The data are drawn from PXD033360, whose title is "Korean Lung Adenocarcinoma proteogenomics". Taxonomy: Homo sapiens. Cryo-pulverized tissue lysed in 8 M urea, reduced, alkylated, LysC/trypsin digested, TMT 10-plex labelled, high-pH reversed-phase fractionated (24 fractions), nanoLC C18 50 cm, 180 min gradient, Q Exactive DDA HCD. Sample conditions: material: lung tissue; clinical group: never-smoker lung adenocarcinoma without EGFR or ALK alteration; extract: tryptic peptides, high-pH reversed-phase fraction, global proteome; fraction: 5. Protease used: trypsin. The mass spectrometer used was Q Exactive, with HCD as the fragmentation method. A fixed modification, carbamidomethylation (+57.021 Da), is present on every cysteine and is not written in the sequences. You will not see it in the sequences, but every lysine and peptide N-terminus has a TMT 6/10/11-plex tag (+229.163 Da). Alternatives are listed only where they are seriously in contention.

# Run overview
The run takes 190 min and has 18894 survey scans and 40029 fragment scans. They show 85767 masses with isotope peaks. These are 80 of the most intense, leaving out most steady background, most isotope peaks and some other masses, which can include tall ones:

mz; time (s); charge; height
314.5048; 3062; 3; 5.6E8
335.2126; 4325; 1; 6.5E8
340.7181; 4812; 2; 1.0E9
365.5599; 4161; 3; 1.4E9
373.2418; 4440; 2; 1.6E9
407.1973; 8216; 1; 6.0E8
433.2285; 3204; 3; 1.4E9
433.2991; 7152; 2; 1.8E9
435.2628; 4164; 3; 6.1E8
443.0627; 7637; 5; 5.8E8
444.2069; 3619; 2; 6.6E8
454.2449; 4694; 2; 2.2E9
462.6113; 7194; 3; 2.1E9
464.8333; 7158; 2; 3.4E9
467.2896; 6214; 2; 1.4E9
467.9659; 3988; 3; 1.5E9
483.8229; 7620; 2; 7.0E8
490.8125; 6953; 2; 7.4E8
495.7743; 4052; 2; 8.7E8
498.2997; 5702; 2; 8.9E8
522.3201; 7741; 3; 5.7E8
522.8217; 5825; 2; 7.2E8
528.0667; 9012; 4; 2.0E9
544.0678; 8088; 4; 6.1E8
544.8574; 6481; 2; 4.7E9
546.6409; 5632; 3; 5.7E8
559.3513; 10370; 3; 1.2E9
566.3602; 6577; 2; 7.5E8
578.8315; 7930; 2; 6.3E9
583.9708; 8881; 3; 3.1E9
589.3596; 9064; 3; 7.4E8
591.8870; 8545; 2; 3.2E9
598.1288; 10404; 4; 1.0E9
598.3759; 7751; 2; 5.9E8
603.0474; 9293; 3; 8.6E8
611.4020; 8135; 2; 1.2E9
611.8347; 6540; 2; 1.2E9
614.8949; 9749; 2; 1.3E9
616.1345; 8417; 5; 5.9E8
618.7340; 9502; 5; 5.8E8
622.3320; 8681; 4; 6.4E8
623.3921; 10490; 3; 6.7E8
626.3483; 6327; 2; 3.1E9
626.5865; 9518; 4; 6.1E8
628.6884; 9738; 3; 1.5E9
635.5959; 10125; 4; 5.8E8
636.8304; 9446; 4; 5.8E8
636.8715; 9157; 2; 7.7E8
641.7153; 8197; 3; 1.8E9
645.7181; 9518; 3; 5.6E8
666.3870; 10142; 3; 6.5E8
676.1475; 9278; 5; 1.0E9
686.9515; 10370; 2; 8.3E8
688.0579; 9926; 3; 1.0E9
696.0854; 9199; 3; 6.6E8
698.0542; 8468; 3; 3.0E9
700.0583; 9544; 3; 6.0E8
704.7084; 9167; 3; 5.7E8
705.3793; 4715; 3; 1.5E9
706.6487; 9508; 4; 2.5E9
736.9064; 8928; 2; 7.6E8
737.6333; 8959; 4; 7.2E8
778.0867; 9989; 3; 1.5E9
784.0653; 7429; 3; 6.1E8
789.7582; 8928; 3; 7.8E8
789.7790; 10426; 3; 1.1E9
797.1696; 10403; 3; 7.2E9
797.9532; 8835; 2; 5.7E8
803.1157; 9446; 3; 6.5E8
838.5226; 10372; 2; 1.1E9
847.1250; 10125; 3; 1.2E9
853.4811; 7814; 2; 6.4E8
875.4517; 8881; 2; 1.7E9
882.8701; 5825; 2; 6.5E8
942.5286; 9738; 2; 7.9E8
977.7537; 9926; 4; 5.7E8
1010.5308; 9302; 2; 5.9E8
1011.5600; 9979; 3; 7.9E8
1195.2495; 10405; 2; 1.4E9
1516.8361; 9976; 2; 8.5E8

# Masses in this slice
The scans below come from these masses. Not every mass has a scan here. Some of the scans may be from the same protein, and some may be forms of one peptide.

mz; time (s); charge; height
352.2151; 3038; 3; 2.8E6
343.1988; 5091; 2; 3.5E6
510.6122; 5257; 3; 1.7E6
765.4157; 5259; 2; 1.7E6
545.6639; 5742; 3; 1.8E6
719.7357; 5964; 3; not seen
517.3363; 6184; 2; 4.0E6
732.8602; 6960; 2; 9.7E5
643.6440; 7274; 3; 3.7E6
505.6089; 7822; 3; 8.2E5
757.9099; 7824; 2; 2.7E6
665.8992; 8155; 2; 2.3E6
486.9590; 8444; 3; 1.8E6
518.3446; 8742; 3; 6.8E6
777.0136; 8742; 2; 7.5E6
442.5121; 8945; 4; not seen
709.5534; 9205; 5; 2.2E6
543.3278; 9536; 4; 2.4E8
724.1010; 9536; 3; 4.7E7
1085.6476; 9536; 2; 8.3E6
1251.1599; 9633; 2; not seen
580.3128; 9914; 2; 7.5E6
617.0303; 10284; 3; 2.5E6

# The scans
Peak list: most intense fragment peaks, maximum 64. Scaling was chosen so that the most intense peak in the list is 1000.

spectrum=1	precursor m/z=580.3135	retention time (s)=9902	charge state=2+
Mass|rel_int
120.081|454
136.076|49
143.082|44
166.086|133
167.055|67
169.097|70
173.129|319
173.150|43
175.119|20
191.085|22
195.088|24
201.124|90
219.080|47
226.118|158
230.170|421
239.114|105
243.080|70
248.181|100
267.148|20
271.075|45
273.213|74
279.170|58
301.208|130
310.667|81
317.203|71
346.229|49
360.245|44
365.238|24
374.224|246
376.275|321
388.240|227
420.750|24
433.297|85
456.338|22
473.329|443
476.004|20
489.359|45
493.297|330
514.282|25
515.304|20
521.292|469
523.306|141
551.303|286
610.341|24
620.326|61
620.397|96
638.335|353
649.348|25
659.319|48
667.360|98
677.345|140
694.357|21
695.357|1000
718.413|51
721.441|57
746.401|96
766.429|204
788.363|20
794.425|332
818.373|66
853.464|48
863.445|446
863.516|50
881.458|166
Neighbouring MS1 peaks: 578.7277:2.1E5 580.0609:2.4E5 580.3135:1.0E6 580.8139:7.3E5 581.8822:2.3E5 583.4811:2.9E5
Call: ASYSGVSLF, 99%
Source protein: Decorin (DCN, P07585)
Peak identities:
mz,ion
120.08,immonium F
136.08,immonium Y
166.09,y1+
173.13,internal SL-CO
201.12,internal SL
230.17,cleaved tag
273.21,a1+
279.17,y2+
301.21,b1+
360.25,a2+
388.24,b2+
523.31,a3+
551.30,b3+
610.34,a4+
620.33,b4-H2O+
638.34,b4+
667.36,a5+
677.35,b5-H2O+
695.36,b5+
766.43,a6+
794.43,b6+
853.46,a7+
863.45,b7-H2O+
881.46,b7+

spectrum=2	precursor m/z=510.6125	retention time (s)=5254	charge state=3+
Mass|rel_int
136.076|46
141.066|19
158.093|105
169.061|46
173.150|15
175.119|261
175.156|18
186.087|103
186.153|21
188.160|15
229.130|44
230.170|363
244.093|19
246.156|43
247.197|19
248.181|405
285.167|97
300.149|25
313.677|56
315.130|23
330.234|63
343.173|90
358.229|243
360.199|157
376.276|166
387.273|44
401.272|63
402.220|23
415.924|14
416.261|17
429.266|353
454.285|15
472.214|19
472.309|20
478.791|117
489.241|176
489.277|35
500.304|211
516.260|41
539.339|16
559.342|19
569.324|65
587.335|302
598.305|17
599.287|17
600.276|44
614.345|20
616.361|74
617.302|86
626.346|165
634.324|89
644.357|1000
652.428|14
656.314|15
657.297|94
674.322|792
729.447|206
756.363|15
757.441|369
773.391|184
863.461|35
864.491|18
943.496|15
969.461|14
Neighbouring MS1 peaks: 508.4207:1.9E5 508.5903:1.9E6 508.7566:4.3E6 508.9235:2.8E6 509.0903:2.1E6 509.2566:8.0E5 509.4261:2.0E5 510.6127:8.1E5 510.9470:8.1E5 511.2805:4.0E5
Call: QAASGLVGQENAR, 99%
Source protein: RuvB-like 1 (RUVBL1, Q9Y265)
Peak identities:
mz,ion
158.09,y1-NH3+
175.12,y1+
186.09,internal GQ
229.13,y2-NH3+
230.17,cleaved tag
244.09,internal EN
246.16,y2+
300.15,y5-H2O++
315.13,internal GQE
330.23,a1+
343.17,y3-NH3+
358.23,b1+
360.20,y3+
401.27,a2+
429.27,b2+
472.21,y4-NH3+
472.31,a3+
489.24,y4+
500.30,b3+
559.34,a4+
569.32,b4-H2O+
587.34,b4+
599.29,y5-H2O+
600.28,y5-NH3+
616.36,a5+
617.30,y5+
626.35,b5-H2O+
644.36,b5+
656.31,y6-H2O+
657.30,y6-NH3+
674.32,y6+
729.45,a6+
756.36,y7-NH3+
757.44,b6+
773.39,y7+
943.50,y9+

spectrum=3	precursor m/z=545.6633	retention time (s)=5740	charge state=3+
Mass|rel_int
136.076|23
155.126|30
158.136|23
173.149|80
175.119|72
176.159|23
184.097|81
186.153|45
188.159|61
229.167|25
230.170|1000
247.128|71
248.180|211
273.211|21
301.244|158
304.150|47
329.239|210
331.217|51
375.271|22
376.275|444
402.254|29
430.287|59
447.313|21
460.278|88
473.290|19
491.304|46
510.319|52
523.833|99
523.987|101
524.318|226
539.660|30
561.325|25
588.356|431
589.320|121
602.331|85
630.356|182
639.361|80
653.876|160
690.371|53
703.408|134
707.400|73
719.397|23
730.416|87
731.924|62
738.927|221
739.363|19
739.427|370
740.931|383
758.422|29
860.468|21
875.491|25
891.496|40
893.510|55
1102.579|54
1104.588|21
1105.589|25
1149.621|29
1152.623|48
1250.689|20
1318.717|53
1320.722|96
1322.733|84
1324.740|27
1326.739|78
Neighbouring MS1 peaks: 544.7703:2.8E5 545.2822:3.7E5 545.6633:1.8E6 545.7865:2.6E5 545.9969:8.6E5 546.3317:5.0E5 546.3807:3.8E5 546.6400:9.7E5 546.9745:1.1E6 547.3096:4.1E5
Call: VMETKPDK, 99%
Source protein: Ubiquitin recognition factor in ER-associated degradation protein 1 (UFD1, Q92890)
Peak identities:
mz,ion
230.17,cleaved tag
301.24,a1+
329.24,b1+
376.28,y1+
460.28,b2+
473.29,y2-H2O+
491.30,y2+
523.83,y5++
524.32,b5++
539.66,parent-H2O+++
561.33,a3+
588.36,y3+
589.32,b3+
630.36,b7++
653.88,y7++
690.37,b4+
719.40,internal METK

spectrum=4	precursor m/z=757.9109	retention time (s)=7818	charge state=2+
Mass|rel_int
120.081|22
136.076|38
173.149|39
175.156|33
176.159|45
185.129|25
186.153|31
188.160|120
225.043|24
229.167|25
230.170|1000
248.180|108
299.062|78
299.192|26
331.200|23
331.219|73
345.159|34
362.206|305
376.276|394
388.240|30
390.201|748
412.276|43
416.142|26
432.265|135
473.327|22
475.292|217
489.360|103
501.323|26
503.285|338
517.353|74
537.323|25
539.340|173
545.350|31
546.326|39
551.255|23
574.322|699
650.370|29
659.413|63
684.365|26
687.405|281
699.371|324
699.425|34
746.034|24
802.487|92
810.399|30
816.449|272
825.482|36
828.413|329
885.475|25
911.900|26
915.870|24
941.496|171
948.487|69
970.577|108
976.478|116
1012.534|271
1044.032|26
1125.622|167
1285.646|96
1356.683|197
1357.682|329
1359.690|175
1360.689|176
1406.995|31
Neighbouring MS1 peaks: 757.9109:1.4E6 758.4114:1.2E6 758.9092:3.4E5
Call: CIAIECYK, 99%
Source protein: 3-ketodihydrosphingosine reductase (KDSR, Q06136)
Peak identities:
mz,ion
136.08,immonium Y
185.13,internal IA
230.17,cleaved tag
362.21,a1+
376.28,y1+
390.20,b1+
475.29,a2+
503.29,b2+
539.34,y2+
546.33,a3+
574.32,b3+
659.41,a4+
687.41,b4+
699.37,y3+
810.40,y4-H2O+
816.45,b5+
828.41,y4+
941.50,y5+
948.49,a6+
976.48,b6+
1012.53,y6+
1125.62,y7+

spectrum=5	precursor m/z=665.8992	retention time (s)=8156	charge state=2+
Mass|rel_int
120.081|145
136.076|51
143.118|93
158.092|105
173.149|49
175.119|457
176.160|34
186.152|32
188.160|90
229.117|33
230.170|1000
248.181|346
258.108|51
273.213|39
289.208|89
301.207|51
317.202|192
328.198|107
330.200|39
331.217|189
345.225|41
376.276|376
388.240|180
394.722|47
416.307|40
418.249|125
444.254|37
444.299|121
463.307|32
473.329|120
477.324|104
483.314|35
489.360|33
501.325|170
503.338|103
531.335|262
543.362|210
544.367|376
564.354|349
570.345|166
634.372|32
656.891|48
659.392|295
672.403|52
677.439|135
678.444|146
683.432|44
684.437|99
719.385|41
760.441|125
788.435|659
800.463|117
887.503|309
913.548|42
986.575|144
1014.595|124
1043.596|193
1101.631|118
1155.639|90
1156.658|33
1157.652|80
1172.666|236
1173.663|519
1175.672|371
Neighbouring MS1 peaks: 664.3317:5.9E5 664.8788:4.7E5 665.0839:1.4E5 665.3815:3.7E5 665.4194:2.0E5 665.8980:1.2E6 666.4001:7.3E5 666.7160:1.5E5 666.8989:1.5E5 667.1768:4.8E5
Call: STLQEVVGIR, 99%
Source protein: Immunoglobulin superfamily member 8 (IGSF8, Q969P0)
Peak identities:
mz,ion
158.09,y1-NH3+
175.12,y1+
230.17,cleaved tag
289.21,a1+
317.20,b1+
328.20,y3-NH3+
345.23,y3+
418.25,b2+
503.34,a3+
531.34,b3+
543.36,y5+
656.89,parent-H2O++
659.39,b4+
672.40,y6+
760.44,a5+
788.44,b5+
800.46,y7+
887.50,b6+
913.55,y8+
986.58,b7+
1014.60,y9+
1043.60,b8+

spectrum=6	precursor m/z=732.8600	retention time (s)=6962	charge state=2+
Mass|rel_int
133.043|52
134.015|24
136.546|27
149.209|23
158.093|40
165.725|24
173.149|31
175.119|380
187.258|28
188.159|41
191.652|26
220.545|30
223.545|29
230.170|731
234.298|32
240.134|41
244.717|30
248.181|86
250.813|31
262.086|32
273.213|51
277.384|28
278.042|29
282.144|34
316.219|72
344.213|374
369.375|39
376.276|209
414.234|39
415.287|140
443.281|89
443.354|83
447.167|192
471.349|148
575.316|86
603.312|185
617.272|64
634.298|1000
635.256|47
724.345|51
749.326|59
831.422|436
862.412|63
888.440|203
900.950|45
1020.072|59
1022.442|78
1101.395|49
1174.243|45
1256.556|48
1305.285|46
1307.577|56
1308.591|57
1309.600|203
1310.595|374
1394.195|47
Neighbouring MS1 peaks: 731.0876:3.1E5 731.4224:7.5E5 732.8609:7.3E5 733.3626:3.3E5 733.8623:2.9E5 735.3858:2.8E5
Call: NVCIDGICER, 99%
Source protein: A disintegrin and metalloproteinase with thrombospondin motifs 16 (ADAMTS16, Q8TE57)
Peak identities:
mz,ion
133.04,immonium C(cam)
158.09,y1-NH3+
175.12,y1+
230.17,cleaved tag
316.22,a1+
344.21,b1+
415.29,a2+
443.28,b2+
447.17,y3-NH3+
575.32,a3+
603.31,b3+
617.27,y5-NH3+
634.30,y5+
724.35,parent-NH3++
749.33,y6+
831.42,b5+
862.41,y7+
888.44,b6+
1022.44,y8+

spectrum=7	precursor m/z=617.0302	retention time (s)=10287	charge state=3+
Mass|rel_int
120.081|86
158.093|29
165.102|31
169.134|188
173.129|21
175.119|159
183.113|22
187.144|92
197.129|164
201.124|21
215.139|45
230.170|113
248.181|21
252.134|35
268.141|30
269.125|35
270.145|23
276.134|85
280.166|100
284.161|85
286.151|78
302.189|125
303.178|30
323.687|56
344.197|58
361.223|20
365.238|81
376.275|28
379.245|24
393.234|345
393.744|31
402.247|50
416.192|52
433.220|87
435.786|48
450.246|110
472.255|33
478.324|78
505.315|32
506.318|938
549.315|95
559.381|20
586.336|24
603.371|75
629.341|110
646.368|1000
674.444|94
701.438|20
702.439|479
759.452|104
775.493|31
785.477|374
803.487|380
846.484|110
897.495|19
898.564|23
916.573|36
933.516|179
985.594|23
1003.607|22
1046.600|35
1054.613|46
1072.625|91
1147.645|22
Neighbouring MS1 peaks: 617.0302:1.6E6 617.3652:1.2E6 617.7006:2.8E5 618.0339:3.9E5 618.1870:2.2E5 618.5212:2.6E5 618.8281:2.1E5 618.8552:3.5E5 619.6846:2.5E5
Call: YLPVTLSSIPVFQR, 99%
Source protein: Neutral alpha-glucosidase AB (GANAB, Q14697)
Peak identities:
mz,ion
120.08,immonium F
158.09,y1-NH3+
169.13,internal PV-CO
173.13,internal VT-CO
175.12,y1+
183.11,internal VT-H2O
187.14,internal TL-CO
197.13,internal PV
201.12,internal VT
215.14,internal TL
230.17,cleaved tag
276.13,internal FQ
286.15,y2-NH3+
303.18,y2+
323.69,y5++
344.20,internal PVF
365.24,a1+
393.23,b1+
433.22,y3-NH3+
450.25,y3+
472.26,internal PVFQ
478.32,a2+
506.32,b2+
549.32,y4+
603.37,b3+
629.34,y5-NH3+
646.37,y5+
674.44,a4+
702.44,b4+
759.45,y6+
775.49,a5+
785.48,b5-H2O+
803.49,b5+
846.48,y7+
898.56,b6-H2O+
916.57,b6+
933.52,y8+
985.59,b7-H2O+
1003.61,b7+
1046.60,y9+
1072.63,b8-H2O+
1147.65,y10+

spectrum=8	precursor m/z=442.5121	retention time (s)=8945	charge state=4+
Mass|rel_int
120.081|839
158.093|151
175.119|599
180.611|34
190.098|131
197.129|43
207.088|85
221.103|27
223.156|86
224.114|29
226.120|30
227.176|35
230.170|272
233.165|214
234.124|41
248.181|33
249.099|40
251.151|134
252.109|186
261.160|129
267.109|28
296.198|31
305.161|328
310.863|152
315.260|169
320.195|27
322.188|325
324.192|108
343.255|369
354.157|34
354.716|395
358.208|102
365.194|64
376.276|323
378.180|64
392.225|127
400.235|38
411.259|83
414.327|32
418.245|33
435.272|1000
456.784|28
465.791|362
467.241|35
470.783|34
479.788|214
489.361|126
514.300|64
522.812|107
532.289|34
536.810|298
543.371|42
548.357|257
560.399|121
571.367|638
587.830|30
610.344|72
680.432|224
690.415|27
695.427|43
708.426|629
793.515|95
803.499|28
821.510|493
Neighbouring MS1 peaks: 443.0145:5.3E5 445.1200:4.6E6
Call: LVEHLHNFILFR, 99%
Source protein: ATP-binding cassette sub-family D member 3 (ABCD3, P28288)
Peak identities:
mz,ion
120.08,immonium F
158.09,y1-NH3+
175.12,y1+
223.16,internal HL-CO
224.11,internal HN-CO
227.18,internal IL
230.17,cleaved tag
233.17,internal FI-CO
249.10,internal EH-H2O
251.15,internal HL
252.11,internal HN
261.16,internal FI
267.11,internal EH
305.16,y2-NH3+
315.26,a1+
320.20,b6+++
322.19,y2+
343.26,b1+
354.72,b4++
358.21,b7+++
365.19,internal LHN
411.26,b5++
414.33,a2+
418.25,y3-NH3+
435.27,y3+
470.78,b6-H2O++
479.79,b6++
536.81,b7++
543.37,a3+
548.36,y4+
571.37,b3+
610.34,b8++
680.43,a4+
690.42,b4-H2O+
695.43,y5+
708.43,b4+
793.52,a5+
803.50,b5-H2O+
821.51,b5+

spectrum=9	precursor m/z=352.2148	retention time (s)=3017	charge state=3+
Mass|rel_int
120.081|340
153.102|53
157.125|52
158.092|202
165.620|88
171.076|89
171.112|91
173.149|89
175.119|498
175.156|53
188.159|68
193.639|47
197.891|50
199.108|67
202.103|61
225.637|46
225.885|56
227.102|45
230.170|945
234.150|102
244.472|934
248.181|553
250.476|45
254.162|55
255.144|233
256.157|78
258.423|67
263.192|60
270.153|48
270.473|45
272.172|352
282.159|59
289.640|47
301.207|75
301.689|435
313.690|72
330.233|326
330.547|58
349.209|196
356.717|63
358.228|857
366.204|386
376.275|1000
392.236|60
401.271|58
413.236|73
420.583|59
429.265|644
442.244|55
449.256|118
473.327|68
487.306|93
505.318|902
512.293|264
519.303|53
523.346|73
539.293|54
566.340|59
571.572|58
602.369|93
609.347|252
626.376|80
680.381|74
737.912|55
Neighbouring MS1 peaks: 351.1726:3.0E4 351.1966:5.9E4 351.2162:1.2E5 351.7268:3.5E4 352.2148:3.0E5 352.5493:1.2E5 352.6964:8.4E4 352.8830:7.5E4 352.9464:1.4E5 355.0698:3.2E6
Call: QAPTRPR, 55%
Source protein: Rho GTPase-activating protein SYDE1 (SYDE1, Q6ZW31), if the peptide is right
Peak identities:
mz,ion
158.09,y1-NH3+
175.12,y1+
230.17,cleaved tag
254.16,y2-H2O+
255.14,y2-NH3+
256.16,y4-H2O++
272.17,y2+
313.69,y5++
330.23,a1+
349.21,y6++
358.23,b1+
392.24,b5++
401.27,a2+
429.27,b2+
512.29,y4-NH3+
626.38,y5+
680.38,y6-NH3+

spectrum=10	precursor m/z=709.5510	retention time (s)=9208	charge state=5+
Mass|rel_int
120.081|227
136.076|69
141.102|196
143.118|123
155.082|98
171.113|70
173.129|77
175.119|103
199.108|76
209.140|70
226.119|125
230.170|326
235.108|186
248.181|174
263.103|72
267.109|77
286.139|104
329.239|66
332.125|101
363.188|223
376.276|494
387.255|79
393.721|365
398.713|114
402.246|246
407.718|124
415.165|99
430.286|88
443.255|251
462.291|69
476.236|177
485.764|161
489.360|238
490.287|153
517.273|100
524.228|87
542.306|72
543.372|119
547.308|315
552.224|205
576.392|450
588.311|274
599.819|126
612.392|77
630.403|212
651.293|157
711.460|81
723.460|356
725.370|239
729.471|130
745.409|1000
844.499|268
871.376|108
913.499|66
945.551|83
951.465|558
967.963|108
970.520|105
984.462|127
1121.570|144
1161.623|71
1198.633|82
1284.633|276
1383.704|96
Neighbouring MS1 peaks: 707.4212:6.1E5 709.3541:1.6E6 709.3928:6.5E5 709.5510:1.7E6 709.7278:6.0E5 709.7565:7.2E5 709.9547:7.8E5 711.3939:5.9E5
Call: PYGPM[+15.9949]SVGLDFSLPGMEHVYGIPEHADNLR, 75%; else PYGPMSVGLDFSLP[+15.9949]GMEHVYGIPEHADNLR, 5%; else PYGP[+15.9949]MSVGLDFSLPGMEHVYGIPEHADNLR, 5%
The fragments leave the site open.
Source protein: Neutral alpha-glucosidase AB (GANAB, Q14697)
Peak identities, taking the likeliest candidate:
mz,ion
120.08,immonium F
136.08,immonium Y
175.12,y1+
230.17,cleaved tag
286.14,internal GLD
332.13,internal PM[+15.9949]S
363.19,y6++
402.25,y3+
415.17,internal PGME
462.29,a2+
476.24,y8++
490.29,b2+
517.27,y4+
547.31,b3+
552.22,internal PGMEH
588.31,y5+
651.29,internal PGMEHV
725.37,y6+
913.50,b7-CH4SO+
951.47,y8+
967.96,y17++
970.52,b8-CH4SO+
1121.57,y10+
1198.63,b10-CH4SO+
1284.63,y11+
1383.70,y12+

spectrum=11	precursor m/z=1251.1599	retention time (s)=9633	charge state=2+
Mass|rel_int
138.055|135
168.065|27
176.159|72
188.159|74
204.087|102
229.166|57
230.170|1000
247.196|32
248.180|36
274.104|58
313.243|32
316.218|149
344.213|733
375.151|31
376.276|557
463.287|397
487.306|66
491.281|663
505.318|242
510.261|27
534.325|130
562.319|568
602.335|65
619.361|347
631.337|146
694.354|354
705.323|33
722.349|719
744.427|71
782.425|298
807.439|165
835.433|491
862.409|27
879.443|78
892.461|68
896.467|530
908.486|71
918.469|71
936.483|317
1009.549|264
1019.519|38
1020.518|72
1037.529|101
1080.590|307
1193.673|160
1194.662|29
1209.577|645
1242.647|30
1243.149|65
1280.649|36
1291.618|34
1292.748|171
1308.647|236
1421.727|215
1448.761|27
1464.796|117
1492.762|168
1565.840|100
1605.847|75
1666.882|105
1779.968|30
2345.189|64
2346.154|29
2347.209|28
Call: NFACLTTGDVIAINYNEK, 99%
Source protein: Ubiquitin recognition factor in ER-associated degradation protein 1 (UFD1, Q92890)
Peak identities:
mz,ion
230.17,cleaved tag
274.10,internal TGD
316.22,a1+
344.21,b1+
375.15,internal TTGD
376.28,y1+
463.29,a2+
487.31,y2-H2O+
491.28,b2+
505.32,y2+
534.33,a3+
562.32,b3+
602.34,y3-NH3+
619.36,y3+
694.35,a4+
705.32,b4-NH3+
722.35,b4+
782.43,y4+
807.44,a5+
835.43,b5+
879.44,y5-NH3+
896.47,y5+
908.49,a6+
918.47,b6-H2O+
936.48,b6+
1009.55,y6+
1019.52,b7-H2O+
1037.53,b7+
1080.59,y7+
1193.67,y8+
1209.58,b9+
1242.65,parent-NH3++
1243.15,parent-NH3++ isotope
1280.65,a10+
1291.62,b10-NH3+
1292.75,y9+
1308.65,b10+
1421.73,b11+
1464.80,y11+
1492.76,b12+
1565.84,y12+
1605.85,b13+
1666.88,y13+
1779.97,y14+

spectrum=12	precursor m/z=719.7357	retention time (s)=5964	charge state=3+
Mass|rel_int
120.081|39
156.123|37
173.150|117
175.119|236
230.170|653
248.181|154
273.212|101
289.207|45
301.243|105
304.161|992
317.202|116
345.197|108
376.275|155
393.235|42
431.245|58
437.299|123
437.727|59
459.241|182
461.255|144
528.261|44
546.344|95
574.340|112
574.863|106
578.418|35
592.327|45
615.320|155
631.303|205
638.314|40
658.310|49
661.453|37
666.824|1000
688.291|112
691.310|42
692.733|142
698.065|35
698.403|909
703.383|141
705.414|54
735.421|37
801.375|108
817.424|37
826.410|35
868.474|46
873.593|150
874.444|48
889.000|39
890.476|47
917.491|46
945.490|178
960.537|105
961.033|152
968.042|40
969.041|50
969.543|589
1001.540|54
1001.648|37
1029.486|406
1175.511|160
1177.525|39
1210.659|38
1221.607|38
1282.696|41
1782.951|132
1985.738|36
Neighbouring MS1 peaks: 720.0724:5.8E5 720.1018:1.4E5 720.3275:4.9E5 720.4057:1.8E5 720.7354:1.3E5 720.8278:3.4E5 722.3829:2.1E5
Call: SSGIENGAFQGM[+15.9949]KK, 90%
Source protein: Decorin (DCN, P07585)
Peak identities:
mz,ion
120.08,immonium F
230.17,cleaved tag
289.21,a1+
317.20,b1+
376.28,y1+
461.26,b3+
546.34,a4+
574.34,b4+
698.40,parent-CH4SO+++
703.38,b5+
817.42,b6+
868.47,y12-H2O++
873.59,y4-CH4SO+
874.44,b7+
917.49,a8+
945.49,b8+
1001.65,y5-CH4SO+

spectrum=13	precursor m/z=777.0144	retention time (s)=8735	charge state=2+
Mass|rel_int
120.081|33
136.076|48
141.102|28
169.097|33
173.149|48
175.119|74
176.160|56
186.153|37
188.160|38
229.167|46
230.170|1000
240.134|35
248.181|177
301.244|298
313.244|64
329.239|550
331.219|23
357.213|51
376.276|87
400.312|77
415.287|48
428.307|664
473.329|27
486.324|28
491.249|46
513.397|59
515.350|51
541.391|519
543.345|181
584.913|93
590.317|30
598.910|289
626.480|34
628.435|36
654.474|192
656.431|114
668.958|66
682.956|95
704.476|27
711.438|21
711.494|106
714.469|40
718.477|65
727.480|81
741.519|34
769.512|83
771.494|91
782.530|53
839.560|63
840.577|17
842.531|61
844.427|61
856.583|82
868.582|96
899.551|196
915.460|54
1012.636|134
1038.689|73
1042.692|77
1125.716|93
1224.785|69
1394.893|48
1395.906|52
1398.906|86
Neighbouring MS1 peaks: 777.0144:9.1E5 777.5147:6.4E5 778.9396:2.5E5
Call: VVIIGAGKPAAV, 99%
Source protein: Neutral alpha-glucosidase AB (GANAB, Q14697)
Peak identities:
mz,ion
141.10,internal PA-CO
169.10,internal PA
230.17,cleaved tag
240.13,internal PAA
301.24,a1+
329.24,b1+
357.21,y4+
400.31,a2+
415.29,internal GK
428.31,b2+
486.32,internal AGK
513.40,a3+
541.39,b3+
543.35,internal GAGK
598.91,b8++
626.48,a4+
654.47,b4+
682.96,b10++
711.49,b5+
714.47,y5+
718.48,b11++
771.49,y6+
782.53,b6+
839.56,b7+
842.53,y7+
899.55,y8+
1012.64,y9+
1125.72,y10+
1224.79,y11+

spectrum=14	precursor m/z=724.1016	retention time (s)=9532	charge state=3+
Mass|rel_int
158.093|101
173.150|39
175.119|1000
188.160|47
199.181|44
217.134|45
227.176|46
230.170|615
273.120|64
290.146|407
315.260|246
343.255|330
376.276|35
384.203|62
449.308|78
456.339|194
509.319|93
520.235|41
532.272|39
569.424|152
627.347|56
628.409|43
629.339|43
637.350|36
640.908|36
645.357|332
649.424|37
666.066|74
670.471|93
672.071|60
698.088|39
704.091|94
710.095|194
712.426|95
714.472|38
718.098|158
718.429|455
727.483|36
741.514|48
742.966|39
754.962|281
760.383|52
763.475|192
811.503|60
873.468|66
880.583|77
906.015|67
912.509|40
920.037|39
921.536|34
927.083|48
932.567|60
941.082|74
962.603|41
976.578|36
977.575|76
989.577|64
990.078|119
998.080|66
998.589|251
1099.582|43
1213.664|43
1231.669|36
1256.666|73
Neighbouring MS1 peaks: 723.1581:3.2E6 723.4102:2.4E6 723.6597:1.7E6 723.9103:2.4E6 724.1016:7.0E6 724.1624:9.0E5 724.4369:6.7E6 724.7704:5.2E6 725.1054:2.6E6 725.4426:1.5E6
Call: IILTARPFRLDLLEDR, 99%
Source protein: Neutral alpha-glucosidase AB (GANAB, Q14697)
Peak identities:
mz,ion
158.09,y1-NH3+
175.12,y1+
199.18,internal IL-CO
227.18,internal IL
230.17,cleaved tag
273.12,y2-NH3+
290.15,y2+
315.26,a1+
343.26,b1+
449.31,b6++
456.34,b2+
532.27,y4+
569.42,b3+
627.35,y5-H2O+
629.34,internal PFRLD
637.35,y10++
640.91,b9-NH3++
645.36,y5+
649.42,b9++
670.47,b4+
718.10,parent-H2O+++
718.43,parent-NH3+++
741.51,b5+
754.96,b11-NH3++
760.38,y6+
763.48,b11++
811.50,b12-NH3++
873.47,y7+
880.58,b6-NH3+
906.02,y15-NH3++
932.57,b14-NH3++
941.08,b14++
990.08,b15-NH3++
998.59,b15++
1256.67,y10-NH3+

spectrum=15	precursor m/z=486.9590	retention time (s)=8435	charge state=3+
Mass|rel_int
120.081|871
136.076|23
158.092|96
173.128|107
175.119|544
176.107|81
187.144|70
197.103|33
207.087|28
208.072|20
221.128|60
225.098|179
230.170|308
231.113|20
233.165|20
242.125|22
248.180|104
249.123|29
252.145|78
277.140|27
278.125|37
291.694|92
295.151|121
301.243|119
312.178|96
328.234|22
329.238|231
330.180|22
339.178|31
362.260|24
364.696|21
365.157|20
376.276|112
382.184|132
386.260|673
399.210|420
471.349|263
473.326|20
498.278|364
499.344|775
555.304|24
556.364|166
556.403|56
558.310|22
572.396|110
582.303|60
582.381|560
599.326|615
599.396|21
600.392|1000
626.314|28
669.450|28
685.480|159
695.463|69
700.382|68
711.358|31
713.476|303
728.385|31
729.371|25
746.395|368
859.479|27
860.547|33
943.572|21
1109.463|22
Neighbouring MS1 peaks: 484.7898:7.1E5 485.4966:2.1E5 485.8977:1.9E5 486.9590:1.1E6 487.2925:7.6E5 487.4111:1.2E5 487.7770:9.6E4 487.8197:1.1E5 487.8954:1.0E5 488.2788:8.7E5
Call: VGITLFTVSHR, 99%
Source protein: ATP-binding cassette sub-family D member 3 (ABCD3, P28288)
Peak identities:
mz,ion
120.08,immonium F
158.09,y1-NH3+
175.12,y1+
197.10,internal SH-CO
207.09,internal SH-H2O
221.13,internal FT-CO
225.10,internal SH
230.17,cleaved tag
231.11,internal FT-H2O
249.12,internal FT
295.15,y2-NH3+
301.24,a1+
312.18,y2+
329.24,b1+
364.70,y6-H2O++
382.18,y3-NH3+
386.26,b2+
399.21,y3+
471.35,a3+
498.28,y4+
499.34,b3+
572.40,a4+
582.30,y5-NH3+
582.38,b4-H2O+
599.33,y5+
600.39,b4+
685.48,a5+
695.46,b5-H2O+
713.48,b5+
728.39,y6-H2O+
729.37,y6-NH3+
746.40,y6+
859.48,y7+
860.55,b6+

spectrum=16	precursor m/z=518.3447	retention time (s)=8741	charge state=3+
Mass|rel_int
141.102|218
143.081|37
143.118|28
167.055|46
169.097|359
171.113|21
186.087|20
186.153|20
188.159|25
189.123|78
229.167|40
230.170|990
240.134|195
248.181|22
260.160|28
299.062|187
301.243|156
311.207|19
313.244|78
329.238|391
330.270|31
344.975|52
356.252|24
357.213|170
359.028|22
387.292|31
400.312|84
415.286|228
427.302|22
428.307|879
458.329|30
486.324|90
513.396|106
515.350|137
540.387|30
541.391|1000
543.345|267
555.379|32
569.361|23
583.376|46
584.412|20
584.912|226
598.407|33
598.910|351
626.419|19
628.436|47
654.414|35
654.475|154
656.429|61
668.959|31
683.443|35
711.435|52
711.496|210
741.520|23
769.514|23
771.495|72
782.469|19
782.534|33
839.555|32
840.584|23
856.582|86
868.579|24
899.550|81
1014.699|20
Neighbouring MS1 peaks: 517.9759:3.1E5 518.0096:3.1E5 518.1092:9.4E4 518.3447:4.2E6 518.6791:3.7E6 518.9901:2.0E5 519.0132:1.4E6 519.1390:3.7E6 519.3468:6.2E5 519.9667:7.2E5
Same neutral mass as scan 13, at another charge and at about the same time. Shared peaks include scan 13's b4+, b5+, b6+, b7+, b8++, y4+, y6+ and y8+.
Call: VVIIGAGKPAAV, 99%
Source protein: Neutral alpha-glucosidase AB (GANAB, Q14697)
Peak identities:
mz,ion
141.10,internal PA-CO
143.08,internal AA
169.10,internal PA
171.11,y2-H2O+
186.09,internal GAG
189.12,y2+
230.17,cleaved tag
240.13,internal PAA
260.16,y3+
301.24,a1+
329.24,b1+
357.21,y4+
387.29,internal GK-CO
400.31,a2+
415.29,internal GK
428.31,b2+
486.32,internal AGK
513.40,a3+
541.39,b3+
543.35,internal GAGK
583.38,internal AGKP
598.91,b8++
654.48,b4+
711.50,b5+
771.50,y6+
782.53,b6+
839.56,b7+
899.55,y8+

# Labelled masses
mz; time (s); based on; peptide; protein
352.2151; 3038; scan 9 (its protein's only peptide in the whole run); QAPTRPR (uncertain); SYDE1, if the peptide is right (rests on one peptide)
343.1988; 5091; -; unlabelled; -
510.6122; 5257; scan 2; QAASGLVGQENAR; RUVBL1
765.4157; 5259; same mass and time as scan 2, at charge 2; QAASGLVGQENAR; RUVBL1
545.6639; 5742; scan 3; VMETKPDK; UFD1
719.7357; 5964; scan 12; SSGIENGAFQGM[+15.9949]KK; DCN
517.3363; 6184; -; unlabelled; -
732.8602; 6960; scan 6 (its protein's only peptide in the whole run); NVCIDGICER; ADAMTS16 (rests on one peptide)
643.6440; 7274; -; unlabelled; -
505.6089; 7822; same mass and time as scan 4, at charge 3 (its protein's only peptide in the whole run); CIAIECYK; KDSR (rests on one peptide)
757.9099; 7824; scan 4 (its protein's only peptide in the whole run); CIAIECYK; KDSR (rests on one peptide)
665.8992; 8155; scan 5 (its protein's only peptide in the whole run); STLQEVVGIR; IGSF8 (rests on one peptide)
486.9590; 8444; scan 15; VGITLFTVSHR; ABCD3
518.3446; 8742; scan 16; VVIIGAGKPAAV; GANAB
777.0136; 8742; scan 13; VVIIGAGKPAAV; GANAB
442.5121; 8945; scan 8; LVEHLHNFILFR; ABCD3
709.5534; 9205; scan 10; PYGPM[+15.9949]SVGLDFSLPGMEHVYGIPEHADNLR (site uncertain); GANAB
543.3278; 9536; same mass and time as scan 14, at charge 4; IILTARPFRLDLLEDR; GANAB
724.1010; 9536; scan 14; IILTARPFRLDLLEDR; GANAB
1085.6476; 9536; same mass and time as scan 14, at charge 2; IILTARPFRLDLLEDR; GANAB
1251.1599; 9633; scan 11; NFACLTTGDVIAINYNEK; UFD1
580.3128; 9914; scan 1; ASYSGVSLF; DCN
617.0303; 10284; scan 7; YLPVTLSSIPVFQR; GANAB

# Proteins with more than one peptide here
- Scans 1 and 12: 2 peptides of Decorin (DCN, P07585). These scans cover residues 188-201 and 322-330 of its 359 residues.
- Scans 3 and 11: 2 peptides of Ubiquitin recognition factor in ER-associated degradation protein 1 (UFD1, Q92890). These scans cover residues 148-165 and 171-178 of its 307 residues.
- Scans 7, 10, 13, 14 and 16: 4 peptides of Neutral alpha-glucosidase AB (GANAB, Q14697). These scans cover residues 149-164, 238-267, 792-805 and 892-903 of its 944 residues.
- Scans 8 and 15: 2 peptides of ATP-binding cassette sub-family D member 3 (ABCD3, P28288). These scans cover residues 299-310 and 616-626 of its 659 residues.